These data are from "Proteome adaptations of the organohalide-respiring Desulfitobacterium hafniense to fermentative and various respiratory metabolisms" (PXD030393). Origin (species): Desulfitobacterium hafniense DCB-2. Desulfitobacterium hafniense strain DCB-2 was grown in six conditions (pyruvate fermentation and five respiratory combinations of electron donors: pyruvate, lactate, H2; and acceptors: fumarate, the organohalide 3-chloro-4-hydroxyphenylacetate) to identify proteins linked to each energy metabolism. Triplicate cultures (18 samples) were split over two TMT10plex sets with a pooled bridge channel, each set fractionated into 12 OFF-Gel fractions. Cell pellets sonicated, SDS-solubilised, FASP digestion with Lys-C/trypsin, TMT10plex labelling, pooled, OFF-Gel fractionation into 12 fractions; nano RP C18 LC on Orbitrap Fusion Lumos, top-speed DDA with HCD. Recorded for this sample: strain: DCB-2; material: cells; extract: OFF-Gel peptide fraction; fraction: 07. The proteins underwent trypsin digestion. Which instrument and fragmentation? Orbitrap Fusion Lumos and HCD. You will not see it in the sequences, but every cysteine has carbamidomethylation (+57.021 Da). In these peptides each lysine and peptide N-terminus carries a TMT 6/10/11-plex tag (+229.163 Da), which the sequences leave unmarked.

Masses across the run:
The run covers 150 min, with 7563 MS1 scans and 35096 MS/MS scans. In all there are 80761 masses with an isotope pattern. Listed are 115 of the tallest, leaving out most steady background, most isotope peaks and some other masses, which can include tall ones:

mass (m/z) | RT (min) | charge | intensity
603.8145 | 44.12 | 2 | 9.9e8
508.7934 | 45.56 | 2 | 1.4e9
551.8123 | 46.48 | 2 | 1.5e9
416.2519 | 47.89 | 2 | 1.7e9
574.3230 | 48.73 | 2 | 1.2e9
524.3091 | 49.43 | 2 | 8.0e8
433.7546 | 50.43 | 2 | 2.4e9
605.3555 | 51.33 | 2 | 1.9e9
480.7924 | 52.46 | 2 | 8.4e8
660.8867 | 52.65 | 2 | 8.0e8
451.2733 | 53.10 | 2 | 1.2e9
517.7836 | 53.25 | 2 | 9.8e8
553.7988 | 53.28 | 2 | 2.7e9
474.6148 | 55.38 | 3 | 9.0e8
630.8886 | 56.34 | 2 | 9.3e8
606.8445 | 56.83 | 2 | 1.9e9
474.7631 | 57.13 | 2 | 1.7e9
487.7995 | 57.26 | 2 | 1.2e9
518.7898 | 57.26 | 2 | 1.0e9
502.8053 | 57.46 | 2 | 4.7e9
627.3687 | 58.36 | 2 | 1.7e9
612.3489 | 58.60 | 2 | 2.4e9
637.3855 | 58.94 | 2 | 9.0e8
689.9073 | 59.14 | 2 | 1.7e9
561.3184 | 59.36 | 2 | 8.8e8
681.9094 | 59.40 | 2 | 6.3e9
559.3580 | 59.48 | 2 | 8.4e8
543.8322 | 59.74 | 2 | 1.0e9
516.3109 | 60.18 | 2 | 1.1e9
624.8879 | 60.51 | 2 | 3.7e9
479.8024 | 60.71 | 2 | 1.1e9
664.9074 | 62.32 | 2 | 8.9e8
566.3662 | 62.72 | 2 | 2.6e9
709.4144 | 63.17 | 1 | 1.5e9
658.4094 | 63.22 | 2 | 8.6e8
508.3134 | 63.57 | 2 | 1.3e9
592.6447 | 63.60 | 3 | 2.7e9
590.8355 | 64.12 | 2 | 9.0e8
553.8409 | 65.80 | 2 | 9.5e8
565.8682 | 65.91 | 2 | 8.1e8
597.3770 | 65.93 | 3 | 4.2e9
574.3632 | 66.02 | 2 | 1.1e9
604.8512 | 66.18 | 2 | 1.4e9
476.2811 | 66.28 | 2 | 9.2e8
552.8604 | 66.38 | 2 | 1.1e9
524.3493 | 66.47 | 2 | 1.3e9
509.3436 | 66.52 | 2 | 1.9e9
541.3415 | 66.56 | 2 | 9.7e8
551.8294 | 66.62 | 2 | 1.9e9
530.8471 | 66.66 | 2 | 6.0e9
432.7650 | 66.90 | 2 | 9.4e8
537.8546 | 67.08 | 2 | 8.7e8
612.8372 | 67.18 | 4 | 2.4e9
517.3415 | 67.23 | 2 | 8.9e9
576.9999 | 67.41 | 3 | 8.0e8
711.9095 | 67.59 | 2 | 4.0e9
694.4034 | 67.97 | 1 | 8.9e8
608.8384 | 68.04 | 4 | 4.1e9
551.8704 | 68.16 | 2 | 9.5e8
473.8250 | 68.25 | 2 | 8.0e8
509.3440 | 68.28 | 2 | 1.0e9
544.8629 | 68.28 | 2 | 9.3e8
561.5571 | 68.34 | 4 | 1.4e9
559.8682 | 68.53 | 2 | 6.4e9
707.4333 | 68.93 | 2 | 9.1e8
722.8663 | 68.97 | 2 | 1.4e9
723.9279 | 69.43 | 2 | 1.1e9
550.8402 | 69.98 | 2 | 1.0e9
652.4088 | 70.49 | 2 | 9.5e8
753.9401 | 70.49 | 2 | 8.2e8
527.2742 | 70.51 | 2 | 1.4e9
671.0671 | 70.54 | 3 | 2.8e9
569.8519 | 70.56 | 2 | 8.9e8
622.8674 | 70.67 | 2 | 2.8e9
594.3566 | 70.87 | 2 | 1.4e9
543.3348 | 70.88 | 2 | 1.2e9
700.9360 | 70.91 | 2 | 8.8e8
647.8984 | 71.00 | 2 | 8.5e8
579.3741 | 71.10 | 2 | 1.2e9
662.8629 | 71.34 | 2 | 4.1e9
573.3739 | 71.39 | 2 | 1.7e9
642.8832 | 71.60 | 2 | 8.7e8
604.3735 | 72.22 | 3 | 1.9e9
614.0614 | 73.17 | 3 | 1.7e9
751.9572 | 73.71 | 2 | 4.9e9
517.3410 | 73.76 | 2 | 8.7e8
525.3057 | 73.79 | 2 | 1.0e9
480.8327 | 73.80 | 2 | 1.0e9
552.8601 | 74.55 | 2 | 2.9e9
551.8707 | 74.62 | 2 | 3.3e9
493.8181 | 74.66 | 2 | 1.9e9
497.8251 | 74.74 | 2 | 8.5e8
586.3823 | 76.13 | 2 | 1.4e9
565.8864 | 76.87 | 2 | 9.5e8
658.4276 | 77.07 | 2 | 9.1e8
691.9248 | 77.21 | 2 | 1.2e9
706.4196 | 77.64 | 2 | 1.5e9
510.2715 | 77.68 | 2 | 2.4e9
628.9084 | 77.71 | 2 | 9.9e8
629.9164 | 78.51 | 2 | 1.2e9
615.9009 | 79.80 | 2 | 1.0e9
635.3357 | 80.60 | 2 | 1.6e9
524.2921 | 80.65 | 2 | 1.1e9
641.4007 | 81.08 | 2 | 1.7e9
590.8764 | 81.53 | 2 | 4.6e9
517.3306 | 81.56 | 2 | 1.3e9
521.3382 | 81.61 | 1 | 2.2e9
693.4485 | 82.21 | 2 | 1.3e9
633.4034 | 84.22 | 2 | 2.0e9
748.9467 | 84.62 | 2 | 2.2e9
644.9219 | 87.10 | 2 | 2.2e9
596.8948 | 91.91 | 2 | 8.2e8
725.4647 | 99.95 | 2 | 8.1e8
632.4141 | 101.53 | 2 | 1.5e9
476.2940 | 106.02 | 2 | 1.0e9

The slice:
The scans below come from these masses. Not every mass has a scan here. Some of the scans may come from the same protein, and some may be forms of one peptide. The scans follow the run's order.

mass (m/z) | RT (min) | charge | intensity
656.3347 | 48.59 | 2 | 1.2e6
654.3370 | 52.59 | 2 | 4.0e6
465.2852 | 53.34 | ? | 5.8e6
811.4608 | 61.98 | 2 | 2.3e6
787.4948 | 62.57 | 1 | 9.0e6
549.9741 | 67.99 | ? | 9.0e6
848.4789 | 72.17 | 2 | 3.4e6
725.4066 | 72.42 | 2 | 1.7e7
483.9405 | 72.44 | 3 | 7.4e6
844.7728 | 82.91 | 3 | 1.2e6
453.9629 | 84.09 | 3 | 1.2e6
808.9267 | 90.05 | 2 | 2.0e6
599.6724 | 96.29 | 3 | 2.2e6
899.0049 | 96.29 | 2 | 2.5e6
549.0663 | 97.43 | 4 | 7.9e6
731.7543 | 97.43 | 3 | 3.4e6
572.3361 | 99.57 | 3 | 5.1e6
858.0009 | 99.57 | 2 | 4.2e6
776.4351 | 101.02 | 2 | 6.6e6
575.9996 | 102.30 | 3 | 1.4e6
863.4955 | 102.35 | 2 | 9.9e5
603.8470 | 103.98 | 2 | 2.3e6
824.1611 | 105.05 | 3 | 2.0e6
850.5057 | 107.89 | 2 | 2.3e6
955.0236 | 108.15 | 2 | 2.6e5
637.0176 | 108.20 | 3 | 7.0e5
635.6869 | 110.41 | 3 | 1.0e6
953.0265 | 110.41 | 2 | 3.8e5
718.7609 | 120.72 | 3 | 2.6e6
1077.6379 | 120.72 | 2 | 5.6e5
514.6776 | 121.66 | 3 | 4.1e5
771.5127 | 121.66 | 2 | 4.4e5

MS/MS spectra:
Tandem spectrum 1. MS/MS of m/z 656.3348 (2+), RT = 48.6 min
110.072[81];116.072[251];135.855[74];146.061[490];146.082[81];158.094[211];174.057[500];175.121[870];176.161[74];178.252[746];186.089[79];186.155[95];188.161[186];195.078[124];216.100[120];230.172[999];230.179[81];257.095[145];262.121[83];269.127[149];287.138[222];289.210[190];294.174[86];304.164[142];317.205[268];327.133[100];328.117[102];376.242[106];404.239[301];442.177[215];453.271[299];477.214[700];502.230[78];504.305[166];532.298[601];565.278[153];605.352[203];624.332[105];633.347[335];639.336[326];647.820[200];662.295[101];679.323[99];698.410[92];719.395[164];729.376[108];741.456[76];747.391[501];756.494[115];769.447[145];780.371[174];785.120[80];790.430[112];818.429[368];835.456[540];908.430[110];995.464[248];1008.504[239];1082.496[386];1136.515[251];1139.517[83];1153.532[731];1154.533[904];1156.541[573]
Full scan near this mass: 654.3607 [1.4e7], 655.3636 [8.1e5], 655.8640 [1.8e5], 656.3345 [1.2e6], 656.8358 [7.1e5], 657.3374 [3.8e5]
Identified fragments: 158.094 y1-NH3; 175.121 y1; 230.172 tag ion; 287.138 y2-NH3; 289.210 a1; 304.164 y2; 317.205 b1; 376.242 a2; 404.239 b2; 477.214 y3-NH3; 504.305 a3; 532.298 b3; 565.278 y4; 605.352 a4; 633.347 b4; 647.820 precursor-NH3^2+; 662.295 y5-NH3; 679.323 y5; 719.395 a5; 729.376 b5-H2O; 747.391 b5; 780.371 y6; 790.430 a6; 818.429 b6; 908.430 y7; 995.464 y8; 1008.504 b7
Assignment: SSQTNAW[Trp->Kynurenin]ER 90%
Protein: Uncharacterized protein (Dhaf_2451, B8FU65)

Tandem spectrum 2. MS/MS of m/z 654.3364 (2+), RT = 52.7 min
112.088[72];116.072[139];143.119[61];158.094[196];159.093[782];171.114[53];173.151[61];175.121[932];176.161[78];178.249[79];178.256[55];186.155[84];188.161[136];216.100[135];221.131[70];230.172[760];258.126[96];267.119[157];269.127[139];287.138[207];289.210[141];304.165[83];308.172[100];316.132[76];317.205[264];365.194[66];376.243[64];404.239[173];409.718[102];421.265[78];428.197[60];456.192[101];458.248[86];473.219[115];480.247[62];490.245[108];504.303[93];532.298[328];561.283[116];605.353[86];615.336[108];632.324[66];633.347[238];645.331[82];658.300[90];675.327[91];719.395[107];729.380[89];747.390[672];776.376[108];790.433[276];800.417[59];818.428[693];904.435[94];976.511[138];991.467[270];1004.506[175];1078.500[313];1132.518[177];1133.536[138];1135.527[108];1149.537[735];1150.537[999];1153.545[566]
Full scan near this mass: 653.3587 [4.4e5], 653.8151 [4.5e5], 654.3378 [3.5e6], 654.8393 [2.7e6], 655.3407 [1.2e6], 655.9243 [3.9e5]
Against scan 1, the neutral mass is about 4.00 Da lighter. Recurring here: that scan's b1, b2, b3, b4, b5, b6, y1 and y2. Moved by the same mass: that scan's b7 to 1004.506, y4 to 561.283, y5 to 675.327, y6 to 776.376, y7 to 904.435.
Identified fragments: 112.088 Imm-R-NH3; 158.094 y1-NH3; 159.093 Imm-W; 175.121 y1; 216.100 internal SQ; 230.172 tag ion; 258.126 internal AW; 287.138 y2-NH3; 289.210 a1; 304.165 y2; 316.132 internal WE; 317.205 b1; 376.243 a2; 404.239 b2; 473.219 y3-NH3; 490.245 y3; 504.303 a3; 532.298 b3; 561.283 y4; 605.353 a4; 615.336 b4-H2O; 633.347 b4; 645.331 precursor-H2O^2+; 658.300 y5-NH3; 675.327 y5; 719.395 a5; 729.380 b5-H2O; 747.390 b5; 776.376 y6; 790.433 a6; 800.417 b6-H2O; 818.428 b6; 904.435 y7; 976.511 a7; 991.467 y8; 1004.506 b7
Assignment: SSQTNAWER 99%
Protein: Uncharacterized protein (Dhaf_2451, B8FU65)

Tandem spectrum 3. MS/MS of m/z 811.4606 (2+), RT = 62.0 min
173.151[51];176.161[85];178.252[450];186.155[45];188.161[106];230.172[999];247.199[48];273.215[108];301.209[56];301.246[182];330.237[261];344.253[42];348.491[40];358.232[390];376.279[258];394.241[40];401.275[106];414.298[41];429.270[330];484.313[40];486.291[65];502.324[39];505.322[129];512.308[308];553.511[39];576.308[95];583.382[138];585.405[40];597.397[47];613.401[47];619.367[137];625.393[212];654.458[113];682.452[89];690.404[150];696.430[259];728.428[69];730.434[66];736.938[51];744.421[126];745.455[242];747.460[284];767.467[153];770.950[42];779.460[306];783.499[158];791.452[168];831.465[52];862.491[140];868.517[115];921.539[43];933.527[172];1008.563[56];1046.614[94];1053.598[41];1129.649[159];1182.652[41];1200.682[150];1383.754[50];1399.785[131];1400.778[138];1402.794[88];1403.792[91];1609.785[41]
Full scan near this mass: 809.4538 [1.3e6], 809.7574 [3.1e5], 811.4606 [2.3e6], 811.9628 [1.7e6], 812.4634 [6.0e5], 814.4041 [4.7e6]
Identified fragments: 230.172 tag ion; 330.237 a1; 358.232 b1; 376.279 y1; 401.275 a2; 429.270 b2; 505.322 y2; 512.308 b3-CH4SO; 576.308 b3; 619.367 y3; 625.393 b4-CH4SO; 690.404 y4; 696.430 b5-CH4SO; 767.467 b6-CH4SO; 779.460 precursor-CH4SO^2+; 791.452 y5; 831.465 b6; 862.491 y6; 868.517 b7-CH4SO; 933.527 y7; 1046.614 y8; 1053.598 b9-CH4SO; 1129.649 y9-CH4SO; 1200.682 y10-CH4SO
Assignment: QAM[Oxidation]LAATANEK 99%
Protein: S-adenosyl-L-methionine-dependent methyltransferase (Dhaf_1131, B8FZW7)

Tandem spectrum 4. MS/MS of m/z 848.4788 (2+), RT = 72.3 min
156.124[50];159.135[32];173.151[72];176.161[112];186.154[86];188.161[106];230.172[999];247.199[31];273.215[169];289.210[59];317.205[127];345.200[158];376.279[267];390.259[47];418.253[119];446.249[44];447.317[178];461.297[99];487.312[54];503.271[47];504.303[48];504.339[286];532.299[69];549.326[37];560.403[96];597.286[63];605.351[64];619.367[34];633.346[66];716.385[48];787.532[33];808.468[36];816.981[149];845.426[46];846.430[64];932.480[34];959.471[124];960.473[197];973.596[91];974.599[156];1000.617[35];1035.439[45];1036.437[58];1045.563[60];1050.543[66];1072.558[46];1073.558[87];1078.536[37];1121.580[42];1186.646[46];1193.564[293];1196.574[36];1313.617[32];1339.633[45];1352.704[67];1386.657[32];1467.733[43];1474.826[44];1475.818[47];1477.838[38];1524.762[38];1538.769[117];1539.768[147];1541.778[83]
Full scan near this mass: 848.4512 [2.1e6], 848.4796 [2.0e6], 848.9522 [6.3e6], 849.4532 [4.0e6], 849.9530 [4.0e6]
Identified fragments: 230.172 tag ion; 289.210 a1; 317.205 b1; 376.279 y1; 390.259 a2; 418.253 b2; 447.317 y2; 504.303 a3; 532.299 b3; 560.403 y3; 605.351 a4; 633.346 b4; 716.385 b5-CH4SO; 787.532 y5; 845.426 b6-CH4SO; 959.471 b7-CH4SO; 1072.558 b8-CH4SO
Assignment: STNTM[Oxidation]ENILAK 99%
Protein: Aminotransferase class IV (Dhaf_4442, B8FVP5)

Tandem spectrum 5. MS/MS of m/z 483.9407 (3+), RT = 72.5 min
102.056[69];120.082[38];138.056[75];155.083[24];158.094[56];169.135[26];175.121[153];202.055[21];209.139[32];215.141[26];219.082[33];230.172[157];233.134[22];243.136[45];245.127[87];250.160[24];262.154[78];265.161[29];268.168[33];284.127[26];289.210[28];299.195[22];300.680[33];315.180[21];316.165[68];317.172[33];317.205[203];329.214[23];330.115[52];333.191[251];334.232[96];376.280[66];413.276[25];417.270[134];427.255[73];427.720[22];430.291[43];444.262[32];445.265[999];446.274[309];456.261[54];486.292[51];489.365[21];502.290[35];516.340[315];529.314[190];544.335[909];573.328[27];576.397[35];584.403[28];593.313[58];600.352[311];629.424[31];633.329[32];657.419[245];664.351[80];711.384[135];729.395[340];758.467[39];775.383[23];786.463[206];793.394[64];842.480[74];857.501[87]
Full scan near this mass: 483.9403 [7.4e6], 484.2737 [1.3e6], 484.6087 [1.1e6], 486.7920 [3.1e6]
Identified fragments: 102.056 Imm-E; 158.094 y1-NH3; 175.121 y1; 215.141 internal LE-CO; 219.082 internal AM[Oxidation]; 230.172 tag ion; 243.136 internal LE; 245.127 y2-NH3; 262.154 y2; 289.210 a1; 315.180 y3-H2O; 316.165 y3-NH3; 317.205 b1; 333.191 y3; 417.270 a2; 427.255 b2-H2O; 445.265 b2; 446.274 y4; 516.340 a3; 529.314 y5-CH4SO; 544.335 b3; 593.313 y5; 600.352 y6-CH4SO; 629.424 a4; 657.419 b4; 664.351 y6; 729.395 y7-CH4SO; 758.467 a5; 775.383 y7-H2O; 786.463 b5; 793.394 y7; 842.480 y8-CH4SO; 857.501 b6
Assignment: SQVLEAM[Oxidation]IASR 99%
Protein: peptidylprolyl isomerase (Dhaf_0132, B8FZB8)

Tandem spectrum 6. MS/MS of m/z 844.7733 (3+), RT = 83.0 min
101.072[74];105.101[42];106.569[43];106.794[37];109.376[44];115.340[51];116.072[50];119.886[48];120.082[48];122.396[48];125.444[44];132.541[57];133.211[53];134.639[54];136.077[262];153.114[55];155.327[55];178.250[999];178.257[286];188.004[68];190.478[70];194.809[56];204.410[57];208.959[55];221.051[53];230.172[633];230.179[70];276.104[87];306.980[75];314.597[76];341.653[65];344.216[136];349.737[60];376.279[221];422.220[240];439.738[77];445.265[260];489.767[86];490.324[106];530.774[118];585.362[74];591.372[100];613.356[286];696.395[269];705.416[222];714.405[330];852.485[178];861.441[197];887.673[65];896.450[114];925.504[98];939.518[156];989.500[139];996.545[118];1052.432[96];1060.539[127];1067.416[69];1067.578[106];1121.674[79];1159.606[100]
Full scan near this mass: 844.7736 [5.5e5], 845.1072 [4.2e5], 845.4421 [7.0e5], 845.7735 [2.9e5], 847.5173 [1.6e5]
Identified fragments: 101.072 Imm-Q; 120.082 Imm-F; 136.077 Imm-Y; 230.172 tag ion; 344.216 b1; 376.279 y1; 445.265 b2; 490.324 y2; 585.362 a4; 591.372 y3; 613.356 b4; 696.395 b5-H2O; 705.416 y4; 714.405 b5; 852.485 y5; 861.441 b6; 925.504 b7-CH4SO; 939.518 y6; 989.500 b7; 996.545 b8-CH4SO; 1060.539 b8; 1067.578 y7; 1159.606 b9-CH4SO
Assignment: NTPATM[Oxidation]QAYLEQSFNTNK 99%
Protein: Prolyl aminopeptidase (Dhaf_2363, B8FTF8)

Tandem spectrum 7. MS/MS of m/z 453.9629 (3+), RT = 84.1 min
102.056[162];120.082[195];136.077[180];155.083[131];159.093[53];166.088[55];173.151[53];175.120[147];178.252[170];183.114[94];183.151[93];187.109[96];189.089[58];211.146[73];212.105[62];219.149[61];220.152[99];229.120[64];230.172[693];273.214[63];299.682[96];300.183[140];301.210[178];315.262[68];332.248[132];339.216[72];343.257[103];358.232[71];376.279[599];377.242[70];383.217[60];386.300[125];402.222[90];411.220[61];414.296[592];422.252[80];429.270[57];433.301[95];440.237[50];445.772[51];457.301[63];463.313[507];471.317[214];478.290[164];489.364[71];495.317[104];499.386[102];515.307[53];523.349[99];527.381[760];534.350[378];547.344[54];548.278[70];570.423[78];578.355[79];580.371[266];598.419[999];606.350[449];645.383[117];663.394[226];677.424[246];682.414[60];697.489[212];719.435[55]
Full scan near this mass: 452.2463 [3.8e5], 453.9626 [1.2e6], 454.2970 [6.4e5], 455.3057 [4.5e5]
Identified fragments: 102.056 Imm-E; 229.120 internal VE; 230.172 tag ion; 273.214 a1; 301.210 b1; 376.279 y1; 386.300 a2; 414.296 b2; 463.313 y2; 499.386 a3; 527.381 b3; 534.350 y3; 570.423 a4; 598.419 b4; 645.383 y4-H2O; 663.394 y4; 697.489 b5
Assignment: ALIAVEASK 99%
Protein: Periplasmic solute binding protein (Dhaf_0042, B8FY06)

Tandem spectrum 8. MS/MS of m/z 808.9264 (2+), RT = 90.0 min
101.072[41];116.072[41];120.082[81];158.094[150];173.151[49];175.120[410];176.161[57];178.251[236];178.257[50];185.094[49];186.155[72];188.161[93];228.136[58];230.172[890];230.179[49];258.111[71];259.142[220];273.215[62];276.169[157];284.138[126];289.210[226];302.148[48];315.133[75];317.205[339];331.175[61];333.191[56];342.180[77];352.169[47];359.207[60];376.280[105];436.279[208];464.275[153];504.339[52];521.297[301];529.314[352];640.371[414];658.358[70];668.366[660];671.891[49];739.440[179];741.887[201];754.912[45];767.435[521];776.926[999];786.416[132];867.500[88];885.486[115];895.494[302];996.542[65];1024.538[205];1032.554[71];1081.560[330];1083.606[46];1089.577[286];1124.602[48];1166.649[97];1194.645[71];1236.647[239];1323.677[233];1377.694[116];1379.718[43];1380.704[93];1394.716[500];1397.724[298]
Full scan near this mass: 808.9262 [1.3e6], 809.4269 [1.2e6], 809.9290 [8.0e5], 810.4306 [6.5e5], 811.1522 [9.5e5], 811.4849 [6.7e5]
Identified fragments: 101.072 Imm-Q; 120.082 Imm-F; 158.094 y1-NH3; 175.120 y1; 230.172 tag ion; 259.142 y2-NH3; 276.169 y2; 289.210 a1; 315.133 internal QEG; 317.205 b1; 352.169 internal FGF; 359.207 y3-CH4SO; 436.279 a2; 464.275 b2; 521.297 b3; 529.314 y5-CH4SO; 640.371 a4; 658.358 y6-CH4SO; 668.366 b4; 739.440 a5; 767.435 b5; 776.926 precursor-CH4SO^2+; 786.416 y7-CH4SO; 867.500 a6; 885.486 y8-CH4SO; 895.494 b6; 996.542 a7; 1024.538 b7; 1032.554 y9-CH4SO; 1081.560 b8; 1089.577 y10-CH4SO; 1166.649 a9; 1194.645 b9; 1236.647 y11-CH4SO; 1323.677 b10-H2O
Assignment: SFGFVQEGLM[Oxidation]TR 99%
Protein: GCN5-related N-acetyltransferase (Dhaf_2686, B8FWA0)

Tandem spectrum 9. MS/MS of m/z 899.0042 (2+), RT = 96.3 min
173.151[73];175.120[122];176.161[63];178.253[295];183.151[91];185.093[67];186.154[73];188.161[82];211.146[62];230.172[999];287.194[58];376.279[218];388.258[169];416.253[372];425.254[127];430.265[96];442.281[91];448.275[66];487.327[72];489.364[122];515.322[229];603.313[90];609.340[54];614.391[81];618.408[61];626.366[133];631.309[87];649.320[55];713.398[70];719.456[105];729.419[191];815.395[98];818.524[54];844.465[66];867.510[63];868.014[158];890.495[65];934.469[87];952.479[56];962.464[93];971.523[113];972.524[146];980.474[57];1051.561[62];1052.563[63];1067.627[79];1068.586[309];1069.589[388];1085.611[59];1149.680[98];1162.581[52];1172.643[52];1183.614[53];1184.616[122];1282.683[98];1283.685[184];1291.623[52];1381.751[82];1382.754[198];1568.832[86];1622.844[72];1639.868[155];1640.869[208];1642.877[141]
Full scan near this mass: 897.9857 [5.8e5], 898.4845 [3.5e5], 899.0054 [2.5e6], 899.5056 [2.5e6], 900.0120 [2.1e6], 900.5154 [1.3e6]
Identified fragments: 175.120 y1; 230.172 tag ion; 388.258 a1; 416.253 b1; 425.254 y4-NH3; 442.281 y4; 487.327 a2; 515.322 b2; 609.340 y6-NH3; 614.391 b3; 626.366 y6; 713.398 y7; 729.419 b4; 890.495 precursor-NH3^2+; 971.523 b6; 1051.561 y10-NH3; 1052.563 y10-NH3 iso1; 1068.586 y10; 1069.589 y10 iso1; 1183.614 y11; 1282.683 y12; 1381.751 y13
Assignment: WVVDNQLSPSPLGR 99%
Protein: S-adenosyl-L-methionine-dependent methyltransferase (Dhaf_1131, B8FZW7)

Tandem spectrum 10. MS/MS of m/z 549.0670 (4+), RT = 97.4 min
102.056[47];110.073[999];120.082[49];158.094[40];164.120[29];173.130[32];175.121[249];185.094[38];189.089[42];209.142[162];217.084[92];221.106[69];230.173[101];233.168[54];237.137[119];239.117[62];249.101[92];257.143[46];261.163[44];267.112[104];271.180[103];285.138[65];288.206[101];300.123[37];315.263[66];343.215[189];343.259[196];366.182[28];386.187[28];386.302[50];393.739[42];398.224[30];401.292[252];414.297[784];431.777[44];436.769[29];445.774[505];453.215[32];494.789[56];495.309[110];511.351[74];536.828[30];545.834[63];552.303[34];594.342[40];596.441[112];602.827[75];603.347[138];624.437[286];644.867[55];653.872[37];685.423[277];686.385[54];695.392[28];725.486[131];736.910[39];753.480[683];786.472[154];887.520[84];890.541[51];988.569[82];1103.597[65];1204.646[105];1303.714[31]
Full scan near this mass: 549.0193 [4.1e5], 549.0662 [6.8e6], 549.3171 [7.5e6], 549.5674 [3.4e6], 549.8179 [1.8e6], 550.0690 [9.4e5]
Identified fragments: 102.056 Imm-E; 110.073 Imm-H; 120.082 Imm-F; 158.094 y1-NH3; 175.121 y1; 189.089 internal TD-CO; 209.142 internal HV-CO; 217.084 internal TD; 221.106 internal TH-H2O; 230.173 tag ion; 233.168 internal FI-CO; 237.137 internal HV; 239.117 internal TH; 249.101 internal EH-H2O; 257.143 internal HF-CO; 261.163 internal FI; 267.112 internal EH; 271.180 y2-NH3; 285.138 internal HF; 288.206 y2; 315.263 a1; 343.215 y5^2+; 343.259 b1; 366.182 internal EHV; 386.187 internal THF; 386.302 a2; 393.739 y6^2+; 398.224 internal HFI; 401.292 y3; 414.297 b2; 436.769 b6-H2O^2+; 445.774 b6^2+; 453.215 internal HVTD; 494.789 y8^2+; 495.309 b7^2+; 511.351 b3; 536.828 b8-H2O^2+; 545.834 b8^2+; 552.303 y9^2+; 594.342 b9-H2O^2+; 596.441 a4; 602.827 y10^2+; 603.347 b9^2+; 624.437 b4; 644.867 b10-H2O^2+; 653.872 b10^2+; 685.423 y5; 695.392 b11-H2O^2+; 725.486 a5; 753.480 b5; 786.472 y6; 887.520 y7; 890.541 b6; 988.569 y8; 1103.597 y9; 1204.646 y10; 1303.714 y11
Assignment: LAPLEHVTDTTTHFILR 99%
Protein: Transcriptional regulator, AsnC family (Dhaf_2404, B8FTJ8)

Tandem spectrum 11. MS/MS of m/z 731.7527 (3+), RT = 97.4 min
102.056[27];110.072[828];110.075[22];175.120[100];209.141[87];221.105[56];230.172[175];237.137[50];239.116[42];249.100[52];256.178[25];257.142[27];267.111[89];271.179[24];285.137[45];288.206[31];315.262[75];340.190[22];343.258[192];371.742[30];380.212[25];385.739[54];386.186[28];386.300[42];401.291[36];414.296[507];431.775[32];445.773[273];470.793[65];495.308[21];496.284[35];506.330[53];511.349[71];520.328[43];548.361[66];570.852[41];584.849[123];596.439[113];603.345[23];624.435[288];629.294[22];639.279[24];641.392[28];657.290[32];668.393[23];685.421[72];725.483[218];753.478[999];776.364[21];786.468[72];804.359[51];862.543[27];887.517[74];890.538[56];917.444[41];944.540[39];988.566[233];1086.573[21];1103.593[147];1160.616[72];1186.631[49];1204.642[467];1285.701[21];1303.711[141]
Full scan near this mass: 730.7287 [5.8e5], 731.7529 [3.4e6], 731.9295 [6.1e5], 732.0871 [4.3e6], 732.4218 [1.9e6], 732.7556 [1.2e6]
The same neutral mass as scan 10, at another charge and at about the same time. The peaks in common include scan 10's y3, y5, y6, y7, y8, y9, y10 and y11.
Identified fragments: 102.056 Imm-E; 110.072 Imm-H; 175.120 y1; 209.141 internal HV-CO; 221.105 internal TH-H2O; 230.172 tag ion; 237.137 internal HV; 239.116 internal TH; 249.100 internal EH-H2O; 257.142 internal HF-CO; 267.111 internal EH; 271.179 y2-NH3; 285.137 internal HF; 288.206 y2; 315.262 a1; 340.190 internal PLE; 343.258 b1; 386.186 internal THF; 386.300 a2; 401.291 y3; 414.296 b2; 445.773 b6^2+; 495.308 b7^2+; 511.349 b3; 548.361 y4; 596.439 a4; 603.345 b9^2+; 624.435 b4; 668.393 y5-NH3; 685.421 y5; 725.483 a5; 753.478 b5; 786.468 y6; 862.543 a6; 887.517 y7; 890.538 b6; 988.566 y8; 1086.573 y9-NH3; 1103.593 y9; 1186.631 y10-H2O; 1204.642 y10; 1285.701 y11-H2O; 1303.711 y11
Assignment: LAPLEHVTDTTTHFILR 99%
Protein: Transcriptional regulator, AsnC family (Dhaf_2404, B8FTJ8)

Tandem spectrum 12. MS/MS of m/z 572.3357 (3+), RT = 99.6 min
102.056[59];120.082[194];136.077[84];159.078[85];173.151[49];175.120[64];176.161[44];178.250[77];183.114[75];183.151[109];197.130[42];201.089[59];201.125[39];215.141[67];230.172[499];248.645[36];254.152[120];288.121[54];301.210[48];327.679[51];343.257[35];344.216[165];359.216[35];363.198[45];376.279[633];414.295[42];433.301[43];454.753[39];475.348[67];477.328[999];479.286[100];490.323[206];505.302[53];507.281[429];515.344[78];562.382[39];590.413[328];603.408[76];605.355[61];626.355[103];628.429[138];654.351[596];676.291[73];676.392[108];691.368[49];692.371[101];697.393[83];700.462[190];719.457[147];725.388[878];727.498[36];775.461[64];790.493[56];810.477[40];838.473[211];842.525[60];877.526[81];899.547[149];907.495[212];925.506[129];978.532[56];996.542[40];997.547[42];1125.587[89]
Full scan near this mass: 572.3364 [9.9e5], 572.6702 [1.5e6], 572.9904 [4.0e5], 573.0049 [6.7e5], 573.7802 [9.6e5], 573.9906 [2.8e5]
Identified fragments: 102.056 Imm-E; 120.082 Imm-F; 136.077 Imm-Y; 159.078 internal SA; 183.114 internal LS-H2O; 197.130 internal IT-H2O; 201.089 internal AE; 201.125 internal LS; 215.141 internal IT; 230.172 tag ion; 288.121 internal SAE; 344.216 b1; 376.279 y1; 477.328 y2; 479.286 a2; 507.281 b2; 590.413 y3; 626.355 a3; 654.351 b3; 697.393 a4; 719.457 y4; 725.388 b4; 790.493 y5; 810.477 a5; 838.473 b5; 877.526 y6; 907.495 b6-H2O; 925.506 b6; 978.532 b7-H2O; 996.542 b7; 997.547 b7 iso1; 1125.587 b8
Assignment: NYFALSAEITK 99%
Protein: peptidylprolyl isomerase (Dhaf_0132, B8FZB8)

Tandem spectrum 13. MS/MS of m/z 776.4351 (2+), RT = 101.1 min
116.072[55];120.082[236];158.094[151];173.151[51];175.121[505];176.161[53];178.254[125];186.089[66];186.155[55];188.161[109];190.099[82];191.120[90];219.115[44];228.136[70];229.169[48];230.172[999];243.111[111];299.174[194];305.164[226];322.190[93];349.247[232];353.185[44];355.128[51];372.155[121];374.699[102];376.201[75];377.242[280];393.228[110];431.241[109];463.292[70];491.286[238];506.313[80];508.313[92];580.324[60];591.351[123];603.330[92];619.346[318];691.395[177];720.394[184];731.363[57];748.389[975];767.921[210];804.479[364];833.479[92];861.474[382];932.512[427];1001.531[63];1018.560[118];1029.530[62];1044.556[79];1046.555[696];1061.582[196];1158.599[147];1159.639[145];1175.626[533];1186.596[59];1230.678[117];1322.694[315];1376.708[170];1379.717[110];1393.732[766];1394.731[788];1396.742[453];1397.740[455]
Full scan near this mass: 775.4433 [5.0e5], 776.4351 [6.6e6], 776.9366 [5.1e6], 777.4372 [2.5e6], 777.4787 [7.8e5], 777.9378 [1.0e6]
Identified fragments: 120.082 Imm-F; 158.094 y1-NH3; 175.121 y1; 186.089 internal AN; 191.120 internal AF-CO; 219.115 internal AF; 228.136 internal NL; 230.172 tag ion; 243.111 internal NQ; 299.174 internal IAN; 305.164 y2-NH3; 322.190 y2; 349.247 a1; 372.155 internal NQE; 376.201 y3-NH3; 377.242 b1; 393.228 y3; 463.292 a2; 491.286 b2; 506.313 y4; 591.351 a3; 603.330 y5-NH3; 619.346 b3; 691.395 y6; 720.394 a4; 731.363 b4-NH3; 748.389 b4; 767.921 precursor-NH3^2+; 804.479 y7; 833.479 a5; 861.474 b5; 932.512 b6; 1018.560 a7; 1029.530 b7-NH3; 1044.556 y9-NH3; 1046.555 b7; 1061.582 y9; 1158.599 y10-NH3; 1159.639 b8; 1175.626 y10; 1230.678 b9
Assignment: FNQEIANLAFR 99%
Protein: DUF3800 domain-containing protein (Dhaf_2004, B8FRC6)

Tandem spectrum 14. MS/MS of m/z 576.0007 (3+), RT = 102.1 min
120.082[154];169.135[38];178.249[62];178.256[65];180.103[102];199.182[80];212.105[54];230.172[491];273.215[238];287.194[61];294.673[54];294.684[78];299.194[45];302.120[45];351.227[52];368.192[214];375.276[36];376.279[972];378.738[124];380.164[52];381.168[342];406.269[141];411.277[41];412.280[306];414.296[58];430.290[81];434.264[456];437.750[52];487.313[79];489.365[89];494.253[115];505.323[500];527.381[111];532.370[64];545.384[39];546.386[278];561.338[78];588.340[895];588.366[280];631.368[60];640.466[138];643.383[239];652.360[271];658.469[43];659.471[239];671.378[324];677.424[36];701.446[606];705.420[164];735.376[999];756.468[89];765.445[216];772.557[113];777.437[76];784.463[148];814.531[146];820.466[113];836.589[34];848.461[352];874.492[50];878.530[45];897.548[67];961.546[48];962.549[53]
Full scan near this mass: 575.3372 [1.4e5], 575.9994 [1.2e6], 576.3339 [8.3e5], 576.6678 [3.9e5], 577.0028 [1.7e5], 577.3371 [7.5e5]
Identified fragments: 120.082 Imm-F; 230.172 tag ion; 287.194 b1; 302.120 internal PGM[Oxidation]; 376.279 y1; 406.269 a2; 434.264 b2; 487.313 y2-H2O; 505.323 y2; 588.340 b4; 652.360 y3; 671.378 b5-CH4SO; 701.446 y4-CH4SO; 735.376 b5; 765.445 y4; 784.463 b6-CH4SO; 814.531 y5-CH4SO; 820.466 a6; 848.461 b6; 878.530 y5; 897.548 b7-CH4SO; 961.546 b7; 962.549 b7 iso1
Assignment: GFPGM[Oxidation]ILLM[Oxidation]EK 99%
Protein: 1-acyl-sn-glycerol-3-phosphate acyltransferase (Dhaf_3386, B8G2Q4)

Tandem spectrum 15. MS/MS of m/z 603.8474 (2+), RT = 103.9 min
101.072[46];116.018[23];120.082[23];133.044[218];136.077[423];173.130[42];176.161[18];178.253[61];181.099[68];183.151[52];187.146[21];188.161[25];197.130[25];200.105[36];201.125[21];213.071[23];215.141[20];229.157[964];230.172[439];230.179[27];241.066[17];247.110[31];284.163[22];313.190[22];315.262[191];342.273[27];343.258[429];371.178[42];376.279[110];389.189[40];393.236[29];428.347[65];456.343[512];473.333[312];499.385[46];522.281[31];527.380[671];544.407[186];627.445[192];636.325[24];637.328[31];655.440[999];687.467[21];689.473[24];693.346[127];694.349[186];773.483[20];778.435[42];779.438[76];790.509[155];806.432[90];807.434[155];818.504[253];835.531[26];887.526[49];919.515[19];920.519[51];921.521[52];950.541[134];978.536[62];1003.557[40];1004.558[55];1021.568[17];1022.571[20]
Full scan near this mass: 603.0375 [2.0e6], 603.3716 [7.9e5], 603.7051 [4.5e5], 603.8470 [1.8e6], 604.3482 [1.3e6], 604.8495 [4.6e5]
Identified fragments: 101.072 Imm-Q; 133.044 Imm-C(cam); 136.077 Imm-Y; 200.105 internal AQ; 229.157 y2; 230.172 tag ion; 313.190 internal IAQ; 315.262 a1; 343.258 b1; 371.178 y3-H2O; 389.189 y3; 428.347 a2; 456.343 b2; 499.385 a3; 527.380 b3; 627.445 a4; 655.440 b4; 790.509 a5; 818.504 b5; 950.541 a6; 978.536 b6
Assignment: IIAQYCPL 98%
Protein: Transcriptional regulator, AsnC family (Dhaf_2404, B8FTJ8)

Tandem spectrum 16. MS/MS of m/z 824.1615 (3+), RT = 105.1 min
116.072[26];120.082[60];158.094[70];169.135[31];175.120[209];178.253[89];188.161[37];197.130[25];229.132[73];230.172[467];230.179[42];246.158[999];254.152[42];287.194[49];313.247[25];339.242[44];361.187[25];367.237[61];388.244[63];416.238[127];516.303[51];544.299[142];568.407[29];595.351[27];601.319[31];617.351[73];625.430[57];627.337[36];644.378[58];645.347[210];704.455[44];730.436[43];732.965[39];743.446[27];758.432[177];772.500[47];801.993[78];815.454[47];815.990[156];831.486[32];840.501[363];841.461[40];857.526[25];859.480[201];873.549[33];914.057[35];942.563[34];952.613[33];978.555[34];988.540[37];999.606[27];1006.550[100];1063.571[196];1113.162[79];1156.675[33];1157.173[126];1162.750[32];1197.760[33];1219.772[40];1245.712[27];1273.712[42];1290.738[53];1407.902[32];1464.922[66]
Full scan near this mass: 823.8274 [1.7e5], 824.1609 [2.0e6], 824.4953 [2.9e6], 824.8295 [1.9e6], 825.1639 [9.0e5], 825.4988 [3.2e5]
Identified fragments: 120.082 Imm-F; 158.094 y1-NH3; 169.135 internal PV-CO; 175.120 y1; 197.130 internal PV; 229.132 y2-NH3; 230.172 tag ion; 246.158 y2; 254.152 internal PVG; 287.194 b1; 361.187 y3; 367.237 internal PVGL; 388.244 a2; 416.238 b2; 516.303 a3; 544.299 b3; 568.407 internal PLK; 595.351 internal PVGLID; 617.351 a4; 625.430 internal GPLK; 627.337 b4-H2O; 644.378 y6; 645.347 b4; 704.455 y11^2+; 730.436 a5; 732.965 y12^2+; 743.446 y7; 758.432 b5; 815.990 b11^2+; 831.486 a6; 840.501 y8; 841.461 b6-H2O; 859.480 b6; 914.057 b13^2+; 942.563 b14^2+; 978.555 a7; 988.540 b7-H2O; 1006.550 b7; 1063.571 b8; 1113.162 b17^2+; 1197.760 y9; 1245.712 a10; 1273.712 b10; 1407.902 y11; 1464.922 y12
Assignment: GEQTLTFGPLKPVGLIDAR 99%
Protein: Methylenetetrahydrofolate--tRNA-(uracil-5-)-methyltransferase TrmFO (trmFO, Q24UF0)

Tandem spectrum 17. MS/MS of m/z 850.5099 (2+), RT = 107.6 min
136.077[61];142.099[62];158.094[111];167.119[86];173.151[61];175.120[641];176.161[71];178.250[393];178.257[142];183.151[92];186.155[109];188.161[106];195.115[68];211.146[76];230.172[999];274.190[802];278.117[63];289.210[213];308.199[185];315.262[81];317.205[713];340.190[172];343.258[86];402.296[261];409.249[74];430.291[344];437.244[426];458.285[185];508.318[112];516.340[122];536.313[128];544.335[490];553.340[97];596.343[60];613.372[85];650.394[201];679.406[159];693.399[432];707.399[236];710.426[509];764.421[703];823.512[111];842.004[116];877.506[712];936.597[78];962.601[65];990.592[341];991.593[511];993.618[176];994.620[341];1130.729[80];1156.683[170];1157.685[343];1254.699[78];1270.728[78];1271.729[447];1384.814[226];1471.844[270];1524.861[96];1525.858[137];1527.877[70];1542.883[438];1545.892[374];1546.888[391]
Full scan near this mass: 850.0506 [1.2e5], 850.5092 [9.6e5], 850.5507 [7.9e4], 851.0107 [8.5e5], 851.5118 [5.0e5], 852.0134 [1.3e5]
Identified fragments: 136.077 Imm-Y; 158.094 y1-NH3; 167.119 internal PP-CO; 175.120 y1; 183.151 internal LP-CO; 195.115 internal PP; 211.146 internal LP; 230.172 tag ion; 274.190 y2; 278.117 internal NY; 289.210 a1; 308.199 internal LPP; 317.205 b1; 340.190 internal PLE; 402.296 a2; 430.291 b2; 437.244 internal PPLE; 516.340 a3; 536.313 internal PPLEV; 544.335 b3; 596.343 y5-NH3; 613.372 y5; 679.406 a4; 693.399 y6-NH3; 707.399 b4; 710.426 y6; 764.421 b5; 823.512 y7; 842.004 precursor-NH3^2+; 877.506 b6; 936.597 y8; 962.601 a7; 990.592 b7; 993.618 y9; 1156.683 y10; 1270.728 y11
Assignment: SINYGLLPPLEVR 99%
Protein: Methylenetetrahydrofolate--tRNA-(uracil-5-)-methyltransferase TrmFO (trmFO, Q24UF0)

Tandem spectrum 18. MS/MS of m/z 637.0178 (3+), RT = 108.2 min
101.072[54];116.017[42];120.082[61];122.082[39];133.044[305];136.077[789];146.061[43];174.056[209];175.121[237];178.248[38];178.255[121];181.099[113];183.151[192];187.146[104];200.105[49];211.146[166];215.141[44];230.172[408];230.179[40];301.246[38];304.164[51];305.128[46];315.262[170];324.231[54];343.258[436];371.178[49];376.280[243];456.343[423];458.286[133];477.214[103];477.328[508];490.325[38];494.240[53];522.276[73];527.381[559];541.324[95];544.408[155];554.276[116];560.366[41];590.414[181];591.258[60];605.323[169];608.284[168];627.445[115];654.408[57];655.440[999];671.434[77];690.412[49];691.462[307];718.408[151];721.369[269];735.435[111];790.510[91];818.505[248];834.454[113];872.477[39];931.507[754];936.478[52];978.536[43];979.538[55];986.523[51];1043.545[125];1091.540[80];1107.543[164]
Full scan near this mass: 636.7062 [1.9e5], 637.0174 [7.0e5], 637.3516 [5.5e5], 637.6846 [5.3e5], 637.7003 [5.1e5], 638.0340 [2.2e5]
Relative to scan 15, this peptide measures about 702.35 Da heavier. The peaks in common include scan 15's b1, b2, b3, b4, b5 and b6. Moved by the same mass: that scan's y2 to 931.507 (y7 here), y3 to 1091.540 (y8 here).
Identified fragments: 101.072 Imm-Q; 133.044 Imm-C(cam); 136.077 Imm-Y; 175.121 y1; 183.151 internal PL-CO; 200.105 internal AQ; 211.146 internal PL; 230.172 tag ion; 304.164 y2; 305.128 internal NW[Trp->Kynurenin]; 315.262 a1; 324.231 internal PLI; 343.258 b1; 371.178 internal CPL; 456.343 b2; 477.214 y3-NH3; 494.240 y3; 527.381 b3; 591.258 y4-NH3; 608.284 y4; 627.445 a4; 655.440 b4; 721.369 y5; 790.510 a5; 818.505 b5; 834.454 y6; 931.507 y7; 978.536 b6; 1091.540 y8
Assignment: IIAQYCPLINW[Trp->Kynurenin]ER 90%
Protein: Transcriptional regulator, AsnC family (Dhaf_2404, B8FTJ8)

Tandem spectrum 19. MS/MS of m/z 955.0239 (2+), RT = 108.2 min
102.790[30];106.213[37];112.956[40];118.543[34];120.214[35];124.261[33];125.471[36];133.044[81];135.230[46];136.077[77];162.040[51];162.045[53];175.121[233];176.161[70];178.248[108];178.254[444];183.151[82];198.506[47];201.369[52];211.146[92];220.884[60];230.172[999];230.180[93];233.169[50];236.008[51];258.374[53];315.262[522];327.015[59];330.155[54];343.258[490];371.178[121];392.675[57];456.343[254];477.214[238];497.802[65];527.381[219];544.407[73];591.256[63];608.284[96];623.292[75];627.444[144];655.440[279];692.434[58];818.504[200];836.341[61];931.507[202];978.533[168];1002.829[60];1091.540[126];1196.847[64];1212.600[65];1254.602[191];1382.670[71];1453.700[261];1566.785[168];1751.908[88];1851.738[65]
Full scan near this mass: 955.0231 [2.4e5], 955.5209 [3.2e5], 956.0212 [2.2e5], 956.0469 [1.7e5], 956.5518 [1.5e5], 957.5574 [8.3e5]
Same neutral mass as scan 18, in a different charge state and at about the same time. Recurring here: that scan's b3, b4, b5, b6, y1, y4, y7 and y8.
Identified fragments: 133.044 Imm-C(cam); 136.077 Imm-Y; 175.121 y1; 183.151 internal PL-CO; 211.146 internal PL; 230.172 tag ion; 315.262 a1; 343.258 b1; 371.178 internal CPL; 456.343 b2; 477.214 y3-NH3; 527.381 b3; 591.256 y4-NH3; 608.284 y4; 627.444 a4; 655.440 b4; 818.504 b5; 931.507 y7; 978.533 b6; 1091.540 y8; 1254.602 y9; 1382.670 y10; 1453.700 y11; 1566.785 y12
Assignment: IIAQYCPLINW[Trp->Kynurenin]ER 90%
Protein: Transcriptional regulator, AsnC family (Dhaf_2404, B8FTJ8)

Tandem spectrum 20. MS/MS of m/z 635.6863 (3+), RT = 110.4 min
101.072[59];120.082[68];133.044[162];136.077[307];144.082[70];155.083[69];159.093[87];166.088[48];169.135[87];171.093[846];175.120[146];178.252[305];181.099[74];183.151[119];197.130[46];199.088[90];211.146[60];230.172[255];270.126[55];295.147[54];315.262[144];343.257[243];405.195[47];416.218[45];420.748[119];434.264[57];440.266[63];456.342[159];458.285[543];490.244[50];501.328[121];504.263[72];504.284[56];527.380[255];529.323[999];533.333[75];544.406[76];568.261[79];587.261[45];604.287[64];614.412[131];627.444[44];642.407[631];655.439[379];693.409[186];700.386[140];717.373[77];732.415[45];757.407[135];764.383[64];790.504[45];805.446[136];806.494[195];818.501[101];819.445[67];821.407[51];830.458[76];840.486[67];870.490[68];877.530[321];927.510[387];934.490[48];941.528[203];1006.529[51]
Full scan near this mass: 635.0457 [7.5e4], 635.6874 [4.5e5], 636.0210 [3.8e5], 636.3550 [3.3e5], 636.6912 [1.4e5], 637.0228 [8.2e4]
Relative to scan 18, this peptide measures about 3.99 Da lighter. Shared peaks include scan 18's b1, b2, b3, b4, b5 and y1. Shifted by that mass: scan 18's y3 to 490.244, y4 to 604.287, y5 to 717.373, y6 to 830.458, y7 to 927.510.
Identified fragments: 101.072 Imm-Q; 133.044 Imm-C(cam); 136.077 Imm-Y; 159.093 Imm-W; 175.120 y1; 230.172 tag ion; 315.262 a1; 343.257 b1; 456.342 b2; 490.244 y3; 527.380 b3; 587.261 y4-NH3; 604.287 y4; 627.444 a4; 655.439 b4; 717.373 y5; 790.504 a5; 818.501 b5; 830.458 y6; 927.510 y7
Assignment: IIAQYCPLINWER 99%
Protein: Transcriptional regulator, AsnC family (Dhaf_2404, B8FTJ8)

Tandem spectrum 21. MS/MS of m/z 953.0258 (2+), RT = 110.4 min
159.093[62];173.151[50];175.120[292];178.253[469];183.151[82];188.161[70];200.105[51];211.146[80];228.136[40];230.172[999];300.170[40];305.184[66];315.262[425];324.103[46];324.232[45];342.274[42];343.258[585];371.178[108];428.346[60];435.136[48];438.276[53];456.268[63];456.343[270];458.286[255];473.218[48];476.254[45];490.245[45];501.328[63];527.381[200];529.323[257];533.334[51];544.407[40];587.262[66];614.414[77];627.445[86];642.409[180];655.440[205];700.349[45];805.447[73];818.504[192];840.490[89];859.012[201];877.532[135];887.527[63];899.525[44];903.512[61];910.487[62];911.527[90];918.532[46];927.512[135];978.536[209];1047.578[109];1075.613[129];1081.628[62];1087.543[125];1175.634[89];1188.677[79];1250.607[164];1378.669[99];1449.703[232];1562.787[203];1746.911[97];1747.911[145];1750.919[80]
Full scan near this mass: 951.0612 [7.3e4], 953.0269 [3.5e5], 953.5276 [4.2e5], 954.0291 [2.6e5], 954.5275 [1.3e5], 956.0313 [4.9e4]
The same neutral mass as scan 20, at another charge and at about the same time. Recurring here: scan 20's b1, b2, b3, b4, b5, y1, y3 and y7.
Identified fragments: 159.093 Imm-W; 175.120 y1; 183.151 internal PL-CO; 200.105 internal AQ; 211.146 internal PL; 228.136 internal IN; 230.172 tag ion; 315.262 a1; 324.103 internal YC; 324.232 internal PLI; 343.258 b1; 371.178 internal CPL; 428.346 a2; 438.276 internal PLIN; 456.343 b2; 473.218 y3-NH3; 476.254 internal IAQY; 490.245 y3; 527.381 b3; 587.262 y4-NH3; 627.445 a4; 655.440 b4; 700.349 y5-NH3; 818.504 b5; 910.487 y7-NH3; 927.512 y7; 978.536 b6; 1087.543 y8; 1188.677 b8; 1250.607 y9; 1378.669 y10; 1449.703 y11; 1562.787 y12
Assignment: IIAQYCPLINWER 99%
Protein: Transcriptional regulator, AsnC family (Dhaf_2404, B8FTJ8)

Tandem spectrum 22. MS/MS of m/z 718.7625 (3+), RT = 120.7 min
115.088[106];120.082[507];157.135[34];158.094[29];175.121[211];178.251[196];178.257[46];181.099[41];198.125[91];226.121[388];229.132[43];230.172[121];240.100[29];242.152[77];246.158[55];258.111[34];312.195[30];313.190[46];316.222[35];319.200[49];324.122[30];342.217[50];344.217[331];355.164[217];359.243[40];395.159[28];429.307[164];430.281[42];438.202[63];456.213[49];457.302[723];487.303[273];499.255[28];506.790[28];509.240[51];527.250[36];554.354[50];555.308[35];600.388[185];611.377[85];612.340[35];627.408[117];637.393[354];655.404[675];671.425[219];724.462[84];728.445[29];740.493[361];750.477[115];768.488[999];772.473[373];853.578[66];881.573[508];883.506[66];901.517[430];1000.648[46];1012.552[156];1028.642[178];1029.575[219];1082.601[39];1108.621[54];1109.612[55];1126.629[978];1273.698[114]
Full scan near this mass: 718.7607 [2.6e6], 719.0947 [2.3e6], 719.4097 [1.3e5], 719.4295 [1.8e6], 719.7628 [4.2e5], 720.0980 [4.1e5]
Identified fragments: 120.082 Imm-F; 158.094 y1-NH3; 175.121 y1; 198.125 internal PQ-CO; 226.121 internal PQ; 229.132 y2-NH3; 230.172 tag ion; 240.100 internal QE-H2O; 242.152 internal ALG; 246.158 y2; 258.111 internal QE; 312.195 internal LPT; 313.190 internal ALGA; 316.222 a1; 342.217 y3-NH3; 344.217 b1; 355.164 internal PQE; 359.243 y3; 429.307 a2; 430.281 y4; 456.213 internal PQET; 457.302 b2; 487.303 y5; 527.250 internal PQETA; 554.354 b3; 555.308 y11-NH3^2+; 600.388 y6; 627.408 a4; 637.393 b4-H2O; 655.404 b4; 671.425 y7; 740.493 a5; 750.477 b5-H2O; 768.488 b5; 772.473 y8; 853.578 a6; 881.573 b6; 883.506 y9-H2O; 901.517 y9; 1000.648 a7; 1012.552 y10-NH3; 1028.642 b7; 1029.575 y10; 1108.621 y11-H2O; 1109.612 y11-NH3; 1126.629 y11; 1273.698 y12
Assignment: NLPTLIFPQETALGALAR 99%
Protein: Methylenetetrahydrofolate--tRNA-(uracil-5-)-methyltransferase TrmFO (trmFO, Q24UF0)

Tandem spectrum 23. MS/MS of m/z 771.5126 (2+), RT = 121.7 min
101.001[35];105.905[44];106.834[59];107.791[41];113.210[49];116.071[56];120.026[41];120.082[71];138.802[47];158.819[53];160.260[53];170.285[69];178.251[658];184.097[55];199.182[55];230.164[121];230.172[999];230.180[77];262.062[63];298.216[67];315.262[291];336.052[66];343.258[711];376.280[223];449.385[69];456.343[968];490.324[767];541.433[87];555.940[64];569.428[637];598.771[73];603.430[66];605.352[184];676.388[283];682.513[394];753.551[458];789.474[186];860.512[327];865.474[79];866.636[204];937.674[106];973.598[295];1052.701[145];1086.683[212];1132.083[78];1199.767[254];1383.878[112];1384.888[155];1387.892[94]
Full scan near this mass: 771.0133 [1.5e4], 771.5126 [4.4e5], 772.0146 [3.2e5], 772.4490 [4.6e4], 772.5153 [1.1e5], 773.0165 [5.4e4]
Identified fragments: 230.172 tag ion; 298.216 internal LLA; 315.262 a1; 343.258 b1; 376.280 y1; 456.343 b2; 490.324 y2; 541.433 a3; 569.428 b3; 605.352 y3; 676.388 y4; 682.513 b4; 753.551 b5; 789.474 y5; 860.512 y6; 866.636 b6; 937.674 b7; 973.598 y7; 1052.701 b8; 1086.683 y8; 1199.767 y9
Assignment: LLLLALADNK 99%
Protein: GCN5-related N-acetyltransferase (Dhaf_2686, B8FWA0)

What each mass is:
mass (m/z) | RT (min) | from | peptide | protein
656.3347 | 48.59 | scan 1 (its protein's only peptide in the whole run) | SSQTNAW[Trp->Kynurenin]ER | Uncharacterized protein (B8FU65) (rests on one peptide)
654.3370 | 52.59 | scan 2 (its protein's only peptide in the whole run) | SSQTNAWER | Uncharacterized protein (B8FU65) (rests on one peptide)
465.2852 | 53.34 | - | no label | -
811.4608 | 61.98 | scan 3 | QAM[Oxidation]LAATANEK | S-adenosyl-L-methionine-dependent methyltransferase (B8FZW7)
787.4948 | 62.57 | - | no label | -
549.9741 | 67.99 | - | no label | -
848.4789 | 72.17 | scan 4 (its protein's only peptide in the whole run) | STNTM[Oxidation]ENILAK | Aminotransferase class IV (B8FVP5) (rests on one peptide)
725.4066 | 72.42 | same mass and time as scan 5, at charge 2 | SQVLEAM[Oxidation]IASR | peptidylprolyl isomerase (B8FZB8)
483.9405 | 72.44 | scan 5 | SQVLEAM[Oxidation]IASR | peptidylprolyl isomerase (B8FZB8)
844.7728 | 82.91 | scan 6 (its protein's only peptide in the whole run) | NTPATM[Oxidation]QAYLEQSFNTNK | Prolyl aminopeptidase (B8FTF8) (rests on one peptide)
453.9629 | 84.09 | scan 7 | ALIAVEASK | Periplasmic solute binding protein (B8FY06)
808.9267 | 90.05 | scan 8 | SFGFVQEGLM[Oxidation]TR | GCN5-related N-acetyltransferase (B8FWA0)
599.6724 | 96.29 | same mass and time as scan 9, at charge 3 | WVVDNQLSPSPLGR | S-adenosyl-L-methionine-dependent methyltransferase (B8FZW7)
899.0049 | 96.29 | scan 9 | WVVDNQLSPSPLGR | S-adenosyl-L-methionine-dependent methyltransferase (B8FZW7)
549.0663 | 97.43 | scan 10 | LAPLEHVTDTTTHFILR | Transcriptional regulator, AsnC family (B8FTJ8)
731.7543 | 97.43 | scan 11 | LAPLEHVTDTTTHFILR | Transcriptional regulator, AsnC family (B8FTJ8)
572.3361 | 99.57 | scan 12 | NYFALSAEITK | peptidylprolyl isomerase (B8FZB8)
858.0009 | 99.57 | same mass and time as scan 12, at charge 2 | NYFALSAEITK | peptidylprolyl isomerase (B8FZB8)
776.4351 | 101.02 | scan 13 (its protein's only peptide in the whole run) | FNQEIANLAFR | DUF3800 domain-containing protein (B8FRC6) (rests on one peptide)
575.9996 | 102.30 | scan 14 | GFPGM[Oxidation]ILLM[Oxidation]EK | 1-acyl-sn-glycerol-3-phosphate acyltransferase (B8G2Q4)
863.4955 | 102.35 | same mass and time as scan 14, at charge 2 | GFPGM[Oxidation]ILLM[Oxidation]EK | 1-acyl-sn-glycerol-3-phosphate acyltransferase (B8G2Q4)
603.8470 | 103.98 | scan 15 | IIAQYCPL | Transcriptional regulator, AsnC family (B8FTJ8)
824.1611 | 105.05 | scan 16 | GEQTLTFGPLKPVGLIDAR | trmFO
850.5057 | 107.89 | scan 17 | SINYGLLPPLEVR | trmFO
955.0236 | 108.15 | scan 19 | IIAQYCPLINW[Trp->Kynurenin]ER | Transcriptional regulator, AsnC family (B8FTJ8)
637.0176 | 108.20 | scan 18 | IIAQYCPLINW[Trp->Kynurenin]ER | Transcriptional regulator, AsnC family (B8FTJ8)
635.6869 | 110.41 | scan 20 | IIAQYCPLINWER | Transcriptional regulator, AsnC family (B8FTJ8)
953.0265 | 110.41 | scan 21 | IIAQYCPLINWER | Transcriptional regulator, AsnC family (B8FTJ8)
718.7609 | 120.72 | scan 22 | NLPTLIFPQETALGALAR | trmFO
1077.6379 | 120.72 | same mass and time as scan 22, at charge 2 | NLPTLIFPQETALGALAR | trmFO
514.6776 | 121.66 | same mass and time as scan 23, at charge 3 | LLLLALADNK | GCN5-related N-acetyltransferase (B8FWA0)
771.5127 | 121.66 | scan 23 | LLLLALADNK | GCN5-related N-acetyltransferase (B8FWA0)

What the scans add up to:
- Scans 3 and 9: 2 peptides of S-adenosyl-L-methionine-dependent methyltransferase (Dhaf_1131, B8FZW7). These scans cover residues 69-82 and 233-243 of its 304 residues.
- Scans 5 and 12: 2 peptides of peptidylprolyl isomerase (Dhaf_0132, B8FZB8). These scans cover residues 75-85 and 136-146 of its 315 residues.
- Scans 8 and 23: 2 peptides of GCN5-related N-acetyltransferase (Dhaf_2686, B8FWA0). These scans cover residues 67-76 and 148-159 of its 178 residues.
- Scans 10, 11, 15, 18, 19, 20 and 21: 3 peptides of Transcriptional regulator, AsnC family (Dhaf_2404, B8FTJ8). These scans cover residues 47-59 and 126-142 of its 165 residues.
- Scans 16, 17 and 22: 3 peptides of Methylenetetrahydrofolate--tRNA-(uracil-5-)-methyltransferase TrmFO (trmFO, Q24UF0). These scans cover residues 235-253, 365-382 and 396-408 of its 437 residues.